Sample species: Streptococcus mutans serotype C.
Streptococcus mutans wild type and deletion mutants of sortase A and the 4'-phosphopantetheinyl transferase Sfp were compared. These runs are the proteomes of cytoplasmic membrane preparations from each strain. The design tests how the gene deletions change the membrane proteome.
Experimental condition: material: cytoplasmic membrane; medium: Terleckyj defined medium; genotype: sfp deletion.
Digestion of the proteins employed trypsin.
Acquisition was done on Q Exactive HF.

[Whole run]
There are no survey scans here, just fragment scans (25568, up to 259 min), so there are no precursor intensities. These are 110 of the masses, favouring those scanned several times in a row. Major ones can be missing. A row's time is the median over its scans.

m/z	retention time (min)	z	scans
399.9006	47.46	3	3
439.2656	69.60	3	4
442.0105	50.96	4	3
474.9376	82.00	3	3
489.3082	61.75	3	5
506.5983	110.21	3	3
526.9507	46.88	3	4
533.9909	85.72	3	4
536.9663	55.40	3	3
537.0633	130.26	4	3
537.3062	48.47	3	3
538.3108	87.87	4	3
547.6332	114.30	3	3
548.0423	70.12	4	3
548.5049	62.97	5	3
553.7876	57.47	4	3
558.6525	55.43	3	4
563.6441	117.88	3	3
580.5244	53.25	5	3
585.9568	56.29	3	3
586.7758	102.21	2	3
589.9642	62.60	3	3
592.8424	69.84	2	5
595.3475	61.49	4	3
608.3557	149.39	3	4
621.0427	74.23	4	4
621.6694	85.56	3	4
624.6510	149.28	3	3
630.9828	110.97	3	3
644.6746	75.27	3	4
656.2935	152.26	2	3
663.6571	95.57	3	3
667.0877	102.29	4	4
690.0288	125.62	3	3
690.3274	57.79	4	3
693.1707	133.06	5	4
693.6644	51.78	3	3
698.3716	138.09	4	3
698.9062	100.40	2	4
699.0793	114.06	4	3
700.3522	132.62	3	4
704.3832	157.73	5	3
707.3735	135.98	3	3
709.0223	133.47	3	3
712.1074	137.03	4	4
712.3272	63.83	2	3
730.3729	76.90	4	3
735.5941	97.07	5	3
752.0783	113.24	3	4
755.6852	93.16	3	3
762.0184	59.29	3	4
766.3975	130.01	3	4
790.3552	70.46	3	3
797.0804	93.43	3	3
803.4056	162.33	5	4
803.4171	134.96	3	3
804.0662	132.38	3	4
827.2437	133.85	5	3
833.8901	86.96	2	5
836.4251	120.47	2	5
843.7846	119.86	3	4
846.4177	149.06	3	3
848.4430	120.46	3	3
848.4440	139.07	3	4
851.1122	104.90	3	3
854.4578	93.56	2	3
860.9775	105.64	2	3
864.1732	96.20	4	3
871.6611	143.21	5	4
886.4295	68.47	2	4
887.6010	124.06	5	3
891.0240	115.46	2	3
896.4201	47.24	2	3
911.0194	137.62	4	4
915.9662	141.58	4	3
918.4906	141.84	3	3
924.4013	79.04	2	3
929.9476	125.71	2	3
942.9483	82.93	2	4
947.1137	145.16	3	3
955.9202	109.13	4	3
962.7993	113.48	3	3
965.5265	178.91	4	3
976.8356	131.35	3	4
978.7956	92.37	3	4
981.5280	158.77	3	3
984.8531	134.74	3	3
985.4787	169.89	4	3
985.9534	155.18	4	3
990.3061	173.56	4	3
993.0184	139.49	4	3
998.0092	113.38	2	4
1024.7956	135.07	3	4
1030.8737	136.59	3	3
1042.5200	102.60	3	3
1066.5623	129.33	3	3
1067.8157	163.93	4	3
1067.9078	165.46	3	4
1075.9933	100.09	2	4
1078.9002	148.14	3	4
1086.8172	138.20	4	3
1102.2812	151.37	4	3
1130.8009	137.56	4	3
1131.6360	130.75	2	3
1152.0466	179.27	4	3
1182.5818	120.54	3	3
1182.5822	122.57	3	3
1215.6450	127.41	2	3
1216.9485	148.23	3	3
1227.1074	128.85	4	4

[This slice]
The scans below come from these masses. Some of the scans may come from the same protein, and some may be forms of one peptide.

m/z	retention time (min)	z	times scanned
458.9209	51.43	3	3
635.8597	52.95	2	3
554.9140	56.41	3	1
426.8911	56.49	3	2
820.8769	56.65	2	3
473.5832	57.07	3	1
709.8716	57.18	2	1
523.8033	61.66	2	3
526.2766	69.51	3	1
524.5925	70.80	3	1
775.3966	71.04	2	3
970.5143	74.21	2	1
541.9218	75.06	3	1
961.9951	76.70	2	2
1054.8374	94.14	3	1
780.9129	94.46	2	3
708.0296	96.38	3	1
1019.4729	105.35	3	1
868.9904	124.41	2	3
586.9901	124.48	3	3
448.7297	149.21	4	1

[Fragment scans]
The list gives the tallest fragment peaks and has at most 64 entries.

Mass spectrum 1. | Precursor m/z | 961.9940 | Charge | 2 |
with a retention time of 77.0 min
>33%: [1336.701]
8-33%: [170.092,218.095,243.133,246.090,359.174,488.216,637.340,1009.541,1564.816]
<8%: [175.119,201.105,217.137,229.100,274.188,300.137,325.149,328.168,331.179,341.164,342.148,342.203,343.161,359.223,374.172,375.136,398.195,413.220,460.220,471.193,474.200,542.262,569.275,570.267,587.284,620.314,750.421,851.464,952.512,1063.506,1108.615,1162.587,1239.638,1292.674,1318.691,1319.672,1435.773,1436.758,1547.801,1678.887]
Fragment assignments: y1 (175.12); internal-PM-CO (201.11); a2 (218.10); internal-PM (229.10); internal-IE (243.13); b2 (246.09); y2 (274.19); internal-VPM (328.17); a3 (331.18); b3-H2O (341.16); b3-NH3 (342.15); internal-IEV (342.20); b3 (359.17); internal-MIE (374.17); a4 (460.22); b4-NH3 (471.19); b4 (488.22); b5-H2O (569.28); b5 (587.28); y5-NH3 (620.31); y5 (637.34); y6 (750.42); y7 (851.46); y8 (952.51); y9 (1009.54); y10 (1108.62); y11 (1239.64); y12-H2O (1318.69); y12-NH3 (1319.67); y12 (1336.70); y13 (1435.77); y14-NH3 (1547.80); y14 (1564.82)
Candidate sequences:
  NMIEVPMVGTTIPHEVR, very strong, 99%
Protein: Small ribosomal subunit protein uS5 (rpsE, P59125)

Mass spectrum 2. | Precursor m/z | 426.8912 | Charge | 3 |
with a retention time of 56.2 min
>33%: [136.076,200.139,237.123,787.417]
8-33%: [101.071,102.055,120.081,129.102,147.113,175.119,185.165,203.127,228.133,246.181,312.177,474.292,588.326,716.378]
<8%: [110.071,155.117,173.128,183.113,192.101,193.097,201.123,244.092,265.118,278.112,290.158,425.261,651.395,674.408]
Fragment assignments: Q immonium (101.07); H immonium (110.07); Y immonium (136.08); y1 (175.12); internal-NL-CO (200.14); internal-NL (228.13); a2 (237.12); b2 (265.12); internal-YN (278.11); y2 (312.18); y3 (425.26); y4 (588.33); y5 (716.38); y6 (787.42)
Candidate sequences:
  TYNLAQYLHR, very strong, 99%
Protein: Uncharacterized protein SMU_988 (SMU_988, P34001)

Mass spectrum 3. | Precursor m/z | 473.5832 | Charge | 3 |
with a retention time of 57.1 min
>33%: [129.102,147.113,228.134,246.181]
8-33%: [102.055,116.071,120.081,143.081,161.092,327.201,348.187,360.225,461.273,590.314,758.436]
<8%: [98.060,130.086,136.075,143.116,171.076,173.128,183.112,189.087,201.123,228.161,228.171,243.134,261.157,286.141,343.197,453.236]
Fragment assignments: E immonium (102.06); y1-H2O (129.10); y1-NH3 (130.09); y1 (147.11); a2 (173.13); b2-H2O (183.11); b2 (201.12); y2 (261.16); y6-H2O^2 (343.20); y3 (348.19); y4 (461.27); y5 (590.31)
Candidate sequences:
  VTSVEEAIEISNK, very strong, 99%
Protein: NADP-dependent glyceraldehyde-3-phosphate dehydrogenase (gapN, Q59931)

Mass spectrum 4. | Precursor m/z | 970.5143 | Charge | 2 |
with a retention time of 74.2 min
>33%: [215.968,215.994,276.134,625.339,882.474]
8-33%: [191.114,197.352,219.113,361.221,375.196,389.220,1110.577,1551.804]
Fragment assignments: a2 (191.11); b2 (219.11); b3 (276.13); a4 (361.22); y3 (375.20); b4 (389.22); y5 (625.34); y8 (882.47); y10 (1110.58); y14 (1551.80)
Candidate sequences:
  AFGIAEQLEVGTVHINNK, strong, 90%
Protein: NADP-dependent glyceraldehyde-3-phosphate dehydrogenase (gapN, Q59931)

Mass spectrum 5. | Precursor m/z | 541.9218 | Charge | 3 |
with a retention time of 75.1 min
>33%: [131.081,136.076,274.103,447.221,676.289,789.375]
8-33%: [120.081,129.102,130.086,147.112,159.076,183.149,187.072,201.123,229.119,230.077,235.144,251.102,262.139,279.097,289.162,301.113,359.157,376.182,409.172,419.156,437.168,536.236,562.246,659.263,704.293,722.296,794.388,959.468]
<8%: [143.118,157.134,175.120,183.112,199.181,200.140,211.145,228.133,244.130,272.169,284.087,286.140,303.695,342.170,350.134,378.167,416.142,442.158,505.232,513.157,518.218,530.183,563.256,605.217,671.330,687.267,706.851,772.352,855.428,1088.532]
Fragment assignments: y1-H2O (129.10); y1-NH3 (130.09); a2 (131.08); Y immonium (136.08); y1 (147.11); b2 (159.08); internal-AD (187.07); internal-IN-CO (200.14); internal-VE-CO (201.12); internal-IN (228.13); internal-VE (229.12); internal-ND (230.08); y2-H2O (244.13); internal-DY-CO (251.10); y2 (262.14); b3 (274.10); internal-DY (279.10); internal-VEG (286.14); internal-NDA (301.11); internal-ADY (350.13); y3-NH3 (359.16); y3 (376.18); internal-DYV (378.17); a4 (409.17); internal-DAND (416.14); b4-H2O (419.16); b4 (437.17); y4 (447.22); b5-H2O (518.22); b5 (536.24); y5 (562.25); y6-NH3 (659.26); y6 (676.29); b7-H2O (704.29); b7 (722.30); y7-NH3 (772.35); y7 (789.38); y9 (959.47); y10 (1088.53)
Candidate sequences:
  SADYVEGLINDANDK, very strong, 99%
Protein: NADP-dependent glyceraldehyde-3-phosphate dehydrogenase (gapN, Q59931)

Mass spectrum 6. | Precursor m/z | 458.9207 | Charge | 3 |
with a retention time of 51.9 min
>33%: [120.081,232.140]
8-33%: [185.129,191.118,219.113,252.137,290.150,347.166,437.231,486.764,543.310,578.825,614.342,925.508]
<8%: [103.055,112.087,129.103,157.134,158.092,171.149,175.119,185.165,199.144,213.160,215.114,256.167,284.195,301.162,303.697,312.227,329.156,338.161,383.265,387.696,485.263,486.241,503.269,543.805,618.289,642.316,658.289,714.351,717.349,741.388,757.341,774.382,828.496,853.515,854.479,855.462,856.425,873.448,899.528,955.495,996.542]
Fragment assignments: R-NH3 immonium (112.09); F immonium (120.08); internal-AL-CO (157.13); y1-NH3 (158.09); internal-VV-CO (171.15); y1 (175.12); internal-AL (185.13); internal-LV-CO (185.17); a2 (191.12); internal-VV (199.14); internal-LV (213.16); y2-NH3 (215.11); b2 (219.11); y2 (232.14); y4^2 (252.14); internal-AAL (256.17); internal-ALV (284.20); b3 (290.15); internal-LVV (312.23); y6-H2O^2 (329.16); y6^2 (338.16); y3 (347.17); internal-ALVV (383.27); y7^2 (387.70); y8^2 (437.23); y4-NH3 (486.24); y9^2 (486.76); y4 (503.27); y10^2 (543.31); y11^2 (578.83); y12^2 (614.34); y5 (618.29); y6-NH3 (658.29); y7 (774.38); b9-H2O (854.48); y8-NH3 (856.43); y8 (873.45); y9-NH3 (955.50)
Candidate sequences:
  FAALVVVGDRN(+0.98)GR, very strong, 99%
Protein: Small ribosomal subunit protein uS5 (rpsE, P59125)

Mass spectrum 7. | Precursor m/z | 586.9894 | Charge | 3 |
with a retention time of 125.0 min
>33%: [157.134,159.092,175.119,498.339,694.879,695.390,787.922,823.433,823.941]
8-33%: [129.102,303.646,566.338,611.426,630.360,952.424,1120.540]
Fragment assignments: a2 (157.13); W immonium (159.09); y1 (175.12); y4 (498.34); y5 (611.43); y11^2 (630.36); y12^2 (694.88); y13^2 (787.92); y14^2 (823.43); y14^2 iso1 (823.94); b8 (952.42)
Candidate sequences:
  LAWEEPFGPVLPIIR, carrying a sodium ion in place of a proton (+21.982 Da) at an undetermined site, strong, 90%
Protein: NADP-dependent glyceraldehyde-3-phosphate dehydrogenase (gapN, Q59931)

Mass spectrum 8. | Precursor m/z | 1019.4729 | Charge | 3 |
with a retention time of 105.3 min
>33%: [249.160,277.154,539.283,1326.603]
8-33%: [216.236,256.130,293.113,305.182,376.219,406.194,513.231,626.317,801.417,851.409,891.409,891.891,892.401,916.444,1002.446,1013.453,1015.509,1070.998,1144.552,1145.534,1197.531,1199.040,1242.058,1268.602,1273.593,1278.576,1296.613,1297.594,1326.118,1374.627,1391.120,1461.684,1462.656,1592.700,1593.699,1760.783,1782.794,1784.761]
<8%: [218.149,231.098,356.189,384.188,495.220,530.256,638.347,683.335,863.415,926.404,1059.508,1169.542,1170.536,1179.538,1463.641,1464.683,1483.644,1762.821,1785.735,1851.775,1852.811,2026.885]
Fragment assignments: y2 (218.15); internal-TE (231.10); a2 (249.16); internal-PAS (256.13); b2 (277.15); internal-YE (293.11); y3 (305.18); y4 (376.22); internal-PASGA (384.19); b3 (406.19); y5 (539.28); y6 (638.35); y7 (801.42); y8 (916.44); p-H2O^3 (1013.45); y9 (1015.51); y10 (1144.55); a12 (1169.54); a12 iso1 (1170.54); b12-H2O (1179.54); b12 (1197.53); y24^2 (1242.06); y25-H2O^2 (1268.60); y11 (1273.59); b13-H2O (1278.58); b13 (1296.61); y26^2 (1326.12); y12 (1374.63); y13 (1461.68); y28-NH3^2 (1463.64); b15 (1464.68); y14 (1592.70); y14 iso1 (1593.70); y16 (1760.78)
Candidate sequences:
  IYEPASGAELGSVPAMSTEEVDYVYASAK + a sodium ion in place of a proton (+21.982 Da) (site open), strong, 90%
Protein: NADP-dependent glyceraldehyde-3-phosphate dehydrogenase (gapN, Q59931)

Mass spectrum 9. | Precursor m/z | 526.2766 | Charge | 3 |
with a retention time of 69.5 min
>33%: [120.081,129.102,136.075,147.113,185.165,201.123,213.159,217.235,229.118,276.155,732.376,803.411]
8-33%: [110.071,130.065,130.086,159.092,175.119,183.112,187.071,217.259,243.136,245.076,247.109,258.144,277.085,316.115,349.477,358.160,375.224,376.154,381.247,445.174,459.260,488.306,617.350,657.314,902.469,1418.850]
Fragment assignments: y1-H2O (129.10); y1-NH3 (130.09); y1 (147.11); a2 (185.17); internal-AD (187.07); internal-VE-CO (201.12); b2 (213.16); internal-VE (229.12); internal-DE (245.08); internal-VM(+15.99) (247.11); y2-H2O (258.14); y2 (276.16); internal-M(+15.99)E (277.09); internal-ADE (316.12); internal-DEL (358.16); y3 (375.22); internal-VM(+15.99)E (376.15); b4 (459.26); y4 (488.31); y5 (617.35); y6 (732.38); y7 (803.41); y8 (902.47)
Candidate sequences:
  VLVM(+15.99)ESVADELVEK, very strong, 99%
Protein: NADP-dependent glyceraldehyde-3-phosphate dehydrogenase (gapN, Q59931)

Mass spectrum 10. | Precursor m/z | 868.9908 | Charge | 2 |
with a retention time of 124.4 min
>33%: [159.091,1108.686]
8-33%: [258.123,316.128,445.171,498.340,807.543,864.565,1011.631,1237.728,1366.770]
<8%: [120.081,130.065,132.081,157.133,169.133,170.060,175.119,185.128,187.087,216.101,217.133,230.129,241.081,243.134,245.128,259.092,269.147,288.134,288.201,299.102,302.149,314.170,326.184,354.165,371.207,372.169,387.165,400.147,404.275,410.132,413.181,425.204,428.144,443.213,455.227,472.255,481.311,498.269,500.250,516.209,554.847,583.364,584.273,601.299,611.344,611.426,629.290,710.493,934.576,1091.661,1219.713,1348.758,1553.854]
Against scan 7, the neutral mass is about 21.98 Da lighter. Shared peaks include scan 7's y1, y4 and y5.
Fragment assignments: F immonium (120.08); a2 (157.13); W immonium (159.09); y1 (175.12); b2 (185.13); internal-PF-CO (217.13); internal-AW-CO (230.13); internal-EE-H2O (241.08); internal-PF (245.13); internal-AW (258.12); internal-EE (259.09); internal-WE-CO (288.13); y2 (288.20); internal-PFG (302.15); internal-WE (316.13); b3 (371.21); internal-AWE (387.17); y7^2 (404.28); internal-WEE (445.17); a4 (472.26); y4-NH3 (481.31); internal-PFGPV (498.27); y4 (498.34); b4 (500.25); internal-AWEE (516.21); y10^2 (554.85); a5 (601.30); y5 (611.43); b5 (629.29); y6 (710.49); y7 (807.54); y8 (864.57); y9 (1011.63); y10-NH3 (1091.66); y10 (1108.69); y11-H2O (1219.71); y11 (1237.73); y12-H2O (1348.76); y12 (1366.77)
Candidate sequences:
  LAWEEPFGPVLPIIR, very strong, 99%
Protein: NADP-dependent glyceraldehyde-3-phosphate dehydrogenase (gapN, Q59931)

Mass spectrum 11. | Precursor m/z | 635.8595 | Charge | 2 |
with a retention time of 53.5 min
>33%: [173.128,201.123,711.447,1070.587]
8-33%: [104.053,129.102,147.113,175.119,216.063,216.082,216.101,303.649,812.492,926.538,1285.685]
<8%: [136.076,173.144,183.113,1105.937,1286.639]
Fragment assignments: a2 (173.13); y1 (175.12); b2-H2O (183.11); b2 (201.12); y6 (711.45); y7 (812.49); y8 (926.54); y10 (1070.59)
Candidate sequences:
  SLGSNTPINIVR, strong, 90%
Protein: Small ribosomal subunit protein uS5 (rpsE, P59125)

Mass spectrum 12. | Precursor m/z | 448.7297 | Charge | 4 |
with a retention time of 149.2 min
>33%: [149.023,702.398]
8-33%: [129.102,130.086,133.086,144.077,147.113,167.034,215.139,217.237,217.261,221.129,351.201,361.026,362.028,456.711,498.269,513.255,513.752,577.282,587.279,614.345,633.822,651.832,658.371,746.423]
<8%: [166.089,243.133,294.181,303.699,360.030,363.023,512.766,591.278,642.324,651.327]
Fragment assignments: none made
Candidate sequences: unidentified

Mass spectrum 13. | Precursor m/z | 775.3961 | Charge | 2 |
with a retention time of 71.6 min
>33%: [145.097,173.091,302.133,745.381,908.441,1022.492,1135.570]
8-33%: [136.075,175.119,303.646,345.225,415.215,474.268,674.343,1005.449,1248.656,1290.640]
Fragment assignments: Y immonium (136.08); a2 (145.10); b2 (173.09); y1 (175.12); b3 (302.13); y3 (345.23); b4 (415.22); y4 (474.27); y6 (674.34); y7 (745.38); y8 (908.44); y9-NH3 (1005.45); y9 (1022.49); y10 (1135.57); y11 (1248.66)
Candidate sequences:
  TAEIINYAAEEGLR, very strong, 99%
Protein: NADP-dependent glyceraldehyde-3-phosphate dehydrogenase (gapN, Q59931)

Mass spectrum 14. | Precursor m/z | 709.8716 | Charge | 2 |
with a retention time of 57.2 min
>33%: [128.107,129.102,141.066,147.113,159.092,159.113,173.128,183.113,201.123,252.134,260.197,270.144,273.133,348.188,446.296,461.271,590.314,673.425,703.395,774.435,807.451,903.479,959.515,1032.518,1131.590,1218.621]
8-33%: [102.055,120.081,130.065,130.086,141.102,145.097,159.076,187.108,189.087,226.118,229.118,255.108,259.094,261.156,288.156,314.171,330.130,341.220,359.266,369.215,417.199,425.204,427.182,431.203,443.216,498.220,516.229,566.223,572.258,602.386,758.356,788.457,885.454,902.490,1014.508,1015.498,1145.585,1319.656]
The same neutral mass as scan 3, at another charge and at about the same time. The peaks in common include that scan's b2, y1, y2, y3, y4 and y5.
Fragment assignments: E immonium (102.06); y1-H2O (129.10); y1-NH3 (130.09); y1 (147.11); internal-SV-CO (159.11); a2 (173.13); b2-H2O (183.11); internal-SV (187.11); internal-TS (189.09); b2 (201.12); internal-VE (229.12); internal-EE (259.09); y2 (261.16); b3-H2O (270.14); b3 (288.16); internal-EAI (314.17); internal-EEA (330.13); y3 (348.19); b4-H2O (369.22); internal-TSVE (417.20); internal-EEAI (443.22); y4 (461.27); y5 (590.31); y6 (703.40); y7 (774.44); y8 (903.48); y9-H2O (1014.51); y9-NH3 (1015.50); y9 (1032.52); y10 (1131.59); y11 (1218.62); y12 (1319.66)
Candidate sequences:
  VTSVEEAIEISNK, very strong, 99%
Protein: NADP-dependent glyceraldehyde-3-phosphate dehydrogenase (gapN, Q59931)
Apparently also in the isolation window: GTNWGNDAGVSVLK (2+), giving b2 (159.08); y2 (260.20); y3 (359.27); y4 (446.30); y6 (602.39); y7 (673.43); y9 (902.49); y10 (959.52)

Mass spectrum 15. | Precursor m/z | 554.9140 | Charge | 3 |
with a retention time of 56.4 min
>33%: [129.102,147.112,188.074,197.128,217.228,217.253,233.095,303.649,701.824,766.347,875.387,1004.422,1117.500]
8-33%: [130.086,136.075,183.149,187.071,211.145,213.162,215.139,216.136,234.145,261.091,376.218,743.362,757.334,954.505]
Fragment assignments: y1-H2O (129.10); y1-NH3 (130.09); y1 (147.11); internal-EG (187.07); y2-H2O (216.14); a2 (233.10); y2 (234.15); b2 (261.09); y4 (376.22); y14^2 (701.82); y15-H2O^2 (757.33); y15^2 (766.35); y9 (875.39); y10 (1004.42); y11 (1117.50)
Candidate sequences:
  MEGEVLEGGSFEAASK, carrying a sodium ion in place of a proton (+21.982 Da) at an undetermined site, strong, 90%
Protein: NADP-dependent glyceraldehyde-3-phosphate dehydrogenase (gapN, Q59931)

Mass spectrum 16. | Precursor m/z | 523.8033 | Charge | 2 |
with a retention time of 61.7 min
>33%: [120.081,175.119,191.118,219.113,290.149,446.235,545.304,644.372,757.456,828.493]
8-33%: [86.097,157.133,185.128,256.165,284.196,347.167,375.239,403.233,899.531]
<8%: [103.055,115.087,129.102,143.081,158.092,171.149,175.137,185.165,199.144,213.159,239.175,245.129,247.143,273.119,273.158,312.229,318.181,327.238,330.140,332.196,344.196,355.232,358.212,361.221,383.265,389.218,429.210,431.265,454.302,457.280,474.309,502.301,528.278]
Compared with scan 6, this peptide measures about 328.15 Da lighter. The peaks in common include scan 6's b2, b3 and y1. Shifted by that mass, divided by the ion's charge: scan 6's y7 to 446.24 (y4 here), y8 to 545.30 (y5 here), y8^2 to 273.16 (y5^2 here).
Fragment assignments: L/I immonium (86.10); internal-AA-CO (115.09); F immonium (120.08); internal-AA (143.08); internal-AL-CO (157.13); y1-NH3 (158.09); internal-VV-CO (171.15); y1 (175.12); internal-AL (185.13); internal-LV-CO (185.17); a2 (191.12); internal-VV (199.14); internal-LV (213.16); b2 (219.11); internal-AAL (256.17); y2-NH3 (273.12); y5^2 (273.16); internal-ALV (284.20); b3 (290.15); internal-LVV (312.23); y3-NH3 (330.14); y3 (347.17); internal-AALV (355.23); a4 (375.24); internal-ALVV (383.27); b4 (403.23); y4-NH3 (429.21); y4 (446.24); a5 (474.31); b5 (502.30); y5-NH3 (528.28); y5 (545.30); y6 (644.37); b8 (757.46); y8 (828.49); y9 (899.53)
Candidate sequences:
  FAALVVVGDR, very strong, 99%
Protein: Small ribosomal subunit protein uS5 (rpsE, P59125)

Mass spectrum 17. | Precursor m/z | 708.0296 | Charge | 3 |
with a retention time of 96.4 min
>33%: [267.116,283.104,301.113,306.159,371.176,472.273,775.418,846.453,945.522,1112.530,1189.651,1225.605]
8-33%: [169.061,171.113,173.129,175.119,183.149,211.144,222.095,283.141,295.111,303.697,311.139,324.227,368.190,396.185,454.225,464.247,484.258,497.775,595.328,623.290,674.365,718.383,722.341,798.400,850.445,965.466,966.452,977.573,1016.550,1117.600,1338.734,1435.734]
Fragment assignments: b2-H2O (169.06); y1 (175.12); internal-PI-CO (183.15); internal-PI (211.14); b3-H2O (283.10); b3 (301.11); y2 (306.16); internal-PIL (324.23); internal-IC(+57.02)P (371.18); b4-H2O (396.19); internal-LIC(+57.02)P (484.26); y5 (623.29); y12^2 (718.38); y6 (722.34); y13^2 (798.40); y7 (850.45); y8 (965.47); y9 (1112.53); y10 (1225.61); y11 (1338.73); y12 (1435.73)
Candidate sequences:
  EGNLIC(+57.02)PILFDKVTTDMR, very strong, 99%
Protein: NADP-dependent glyceraldehyde-3-phosphate dehydrogenase (gapN, Q59931)
Apparently also in the isolation window: GIETAVATAVDELK (2+), giving b2 (171.11); y7 (775.42); y8 (846.45); y9 (945.52); y11 (1117.60)

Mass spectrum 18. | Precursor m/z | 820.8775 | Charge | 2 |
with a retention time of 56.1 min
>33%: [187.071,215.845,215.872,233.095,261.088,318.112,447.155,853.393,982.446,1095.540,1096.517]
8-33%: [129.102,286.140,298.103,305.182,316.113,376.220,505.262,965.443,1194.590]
Compared with scan 15, the neutral mass is about 21.98 Da lighter. Shared peaks include that scan's b2 and y4. Shifted by that mass: scan 15's y10 to 982.45, y11 to 1095.54.
Fragment assignments: y1-H2O (129.10); internal-EG (187.07); a2 (233.10); b2 (261.09); internal-GEV (286.14); internal-EGE-H2O (298.10); y3 (305.18); internal-EGE (316.11); b3 (318.11); y4 (376.22); b4 (447.16); y5 (505.26); y10 (982.45); y11 (1095.54); y12 (1194.59)
Candidate sequences:
  MEGEVLEGGSFEAASK, very strong, 99%
Protein: NADP-dependent glyceraldehyde-3-phosphate dehydrogenase (gapN, Q59931)

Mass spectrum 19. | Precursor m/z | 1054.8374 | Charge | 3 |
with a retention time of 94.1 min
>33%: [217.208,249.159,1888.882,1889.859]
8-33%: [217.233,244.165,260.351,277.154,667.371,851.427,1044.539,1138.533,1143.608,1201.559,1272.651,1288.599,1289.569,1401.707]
Fragment assignments: a2 (249.16); b2 (277.15); y6 (667.37); y9 (1044.54); y10 (1143.61); y11 (1272.65); y12 (1401.71); y17 (1888.88)
Candidate sequences:
  IYEPASGAELGSVPAMSTEEVDYVYASAKK, weak, 60%
  other, weak, 40%
Protein: NADP-dependent glyceraldehyde-3-phosphate dehydrogenase (gapN, Q59931), if the peptide is right

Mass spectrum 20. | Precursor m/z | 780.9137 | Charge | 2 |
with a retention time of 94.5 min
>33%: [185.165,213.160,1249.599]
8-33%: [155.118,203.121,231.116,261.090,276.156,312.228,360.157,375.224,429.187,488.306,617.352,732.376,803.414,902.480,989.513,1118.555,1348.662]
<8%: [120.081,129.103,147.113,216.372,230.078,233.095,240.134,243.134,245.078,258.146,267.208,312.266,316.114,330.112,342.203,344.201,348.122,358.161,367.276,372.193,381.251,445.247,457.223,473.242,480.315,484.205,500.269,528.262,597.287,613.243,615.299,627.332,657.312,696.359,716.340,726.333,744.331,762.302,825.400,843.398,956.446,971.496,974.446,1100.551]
Compared with scan 9, this peptide measures about 16.00 Da lighter. Recurring here: that scan's y1, y2, y3, y4, y5, y6, y7 and y8.
Fragment assignments: y1-H2O (129.10); y1 (147.11); a2 (185.17); internal-VM-CO (203.12); b2 (213.16); internal-VM (231.12); internal-ME-CO (233.10); internal-EL (243.13); internal-DE (245.08); y2-H2O (258.15); internal-ME (261.09); y2 (276.16); b3 (312.23); internal-ADE (316.11); internal-MES-H2O (330.11); internal-ELV (342.20); internal-LVM (344.20); internal-MES (348.12); internal-DEL (358.16); internal-VME (360.16); y3 (375.22); internal-LVME (473.24); y4 (488.31); y5 (617.35); y6 (732.38); y7 (803.41); y8 (902.48); y9-H2O (971.50); y9 (989.51); y10-H2O (1100.55); y10 (1118.56); y11 (1249.60); y12 (1348.66)
Candidate sequences:
  VLVMESVADELVEK, very strong, 99%
Protein: NADP-dependent glyceraldehyde-3-phosphate dehydrogenase (gapN, Q59931)

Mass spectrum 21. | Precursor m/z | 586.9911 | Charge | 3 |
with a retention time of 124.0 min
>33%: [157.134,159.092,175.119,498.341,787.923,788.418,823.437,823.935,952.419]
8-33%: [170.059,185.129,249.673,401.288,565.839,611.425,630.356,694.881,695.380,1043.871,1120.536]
Same precursor as scan 7. The peaks in common include scan 7's b8, y1, y4, y5, y11^2, y12^2, y13^2 and y14^2.
Fragment assignments: a2 (157.13); W immonium (159.09); y1 (175.12); b2 (185.13); y4^2 (249.67); y3 (401.29); y4 (498.34); y5 (611.43); y11^2 (630.36); y12^2 (694.88); y12^2 iso1 (695.38); y13^2 (787.92); y13^2 iso1 (788.42); y14^2 (823.44); y14^2 iso1 (823.94); b8 (952.42)
Candidate sequences:
  LAWEEPFGPVLPIIR with a sodium ion in place of a proton (+21.982 Da); the site is not settled, strong, 90%
Protein: NADP-dependent glyceraldehyde-3-phosphate dehydrogenase (gapN, Q59931)

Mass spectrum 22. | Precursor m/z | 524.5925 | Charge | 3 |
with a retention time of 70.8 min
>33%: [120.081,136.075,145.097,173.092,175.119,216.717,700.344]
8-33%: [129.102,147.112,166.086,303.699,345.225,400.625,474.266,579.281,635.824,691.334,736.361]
Fragment assignments: Y immonium (136.08); a2 (145.10); b2 (173.09); y1 (175.12); y3 (345.23); y4 (474.27); y10^2 (579.28); y11^2 (635.82); y12-H2O^2 (691.33); y12^2 (700.34)
Candidate sequences:
  TAEIINYAAEEGLR with a sodium ion in place of a proton (+21.982 Da) (unlocalised), weak, 40%
  other, weak, 60%
Protein: NADP-dependent glyceraldehyde-3-phosphate dehydrogenase (gapN, Q59931), if the peptide is right

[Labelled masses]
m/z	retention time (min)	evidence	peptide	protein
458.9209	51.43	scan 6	FAALVVVGDRN(+0.98)GR	rpsE
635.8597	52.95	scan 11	SLGSNTPINIVR	rpsE
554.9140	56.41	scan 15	MEGEVLEGGSFEAASK with a sodium ion in place of a proton (+21.982 Da); the site is not settled	gapN
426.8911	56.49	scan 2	TYNLAQYLHR	SMU_988
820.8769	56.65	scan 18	MEGEVLEGGSFEAASK	gapN
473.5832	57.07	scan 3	VTSVEEAIEISNK	gapN
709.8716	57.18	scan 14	VTSVEEAIEISNK	gapN
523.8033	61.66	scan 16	FAALVVVGDR	rpsE
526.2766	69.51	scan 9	VLVM(+15.99)ESVADELVEK	gapN
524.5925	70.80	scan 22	TAEIINYAAEEGLR plus a sodium ion in place of a proton (+21.982 Da), site not determined (only a guess)	gapN, if the peptide is right
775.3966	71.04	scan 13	TAEIINYAAEEGLR	gapN
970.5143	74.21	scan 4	AFGIAEQLEVGTVHINNK	gapN
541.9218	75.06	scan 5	SADYVEGLINDANDK	gapN
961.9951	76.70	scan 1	NMIEVPMVGTTIPHEVR	rpsE
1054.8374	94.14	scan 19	IYEPASGAELGSVPAMSTEEVDYVYASAKK (uncertain)	gapN, if the peptide is right
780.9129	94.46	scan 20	VLVMESVADELVEK	gapN
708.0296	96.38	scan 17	EGNLIC(+57.02)PILFDKVTTDMR	gapN
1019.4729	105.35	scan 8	IYEPASGAELGSVPAMSTEEVDYVYASAK and a sodium ion in place of a proton (+21.982 Da), position not fixed by the fragments	gapN
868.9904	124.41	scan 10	LAWEEPFGPVLPIIR	gapN
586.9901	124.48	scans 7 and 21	LAWEEPFGPVLPIIR with a sodium ion in place of a proton (+21.982 Da); the site is not settled	gapN
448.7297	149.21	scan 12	unknown	-

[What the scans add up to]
- Scans 1, 6, 11 and 16: 4 peptides of Small ribosomal subunit protein uS5 (rpsE, P59125). These scans cover residues 32-44, 69-85 and 126-137 of its 164 residues.
- Scans 3, 4, 5, 7, 8, 9, 10, 13, 14, 15, 17, 18, 20 and 21: 9 peptides of NADP-dependent glyceraldehyde-3-phosphate dehydrogenase (gapN, Q59931). These scans cover residues 22-50, 104-133, 290-303, 330-344, 355-400 and 417-434 of its 475 residues. Scans 19 and 22 may belong here too.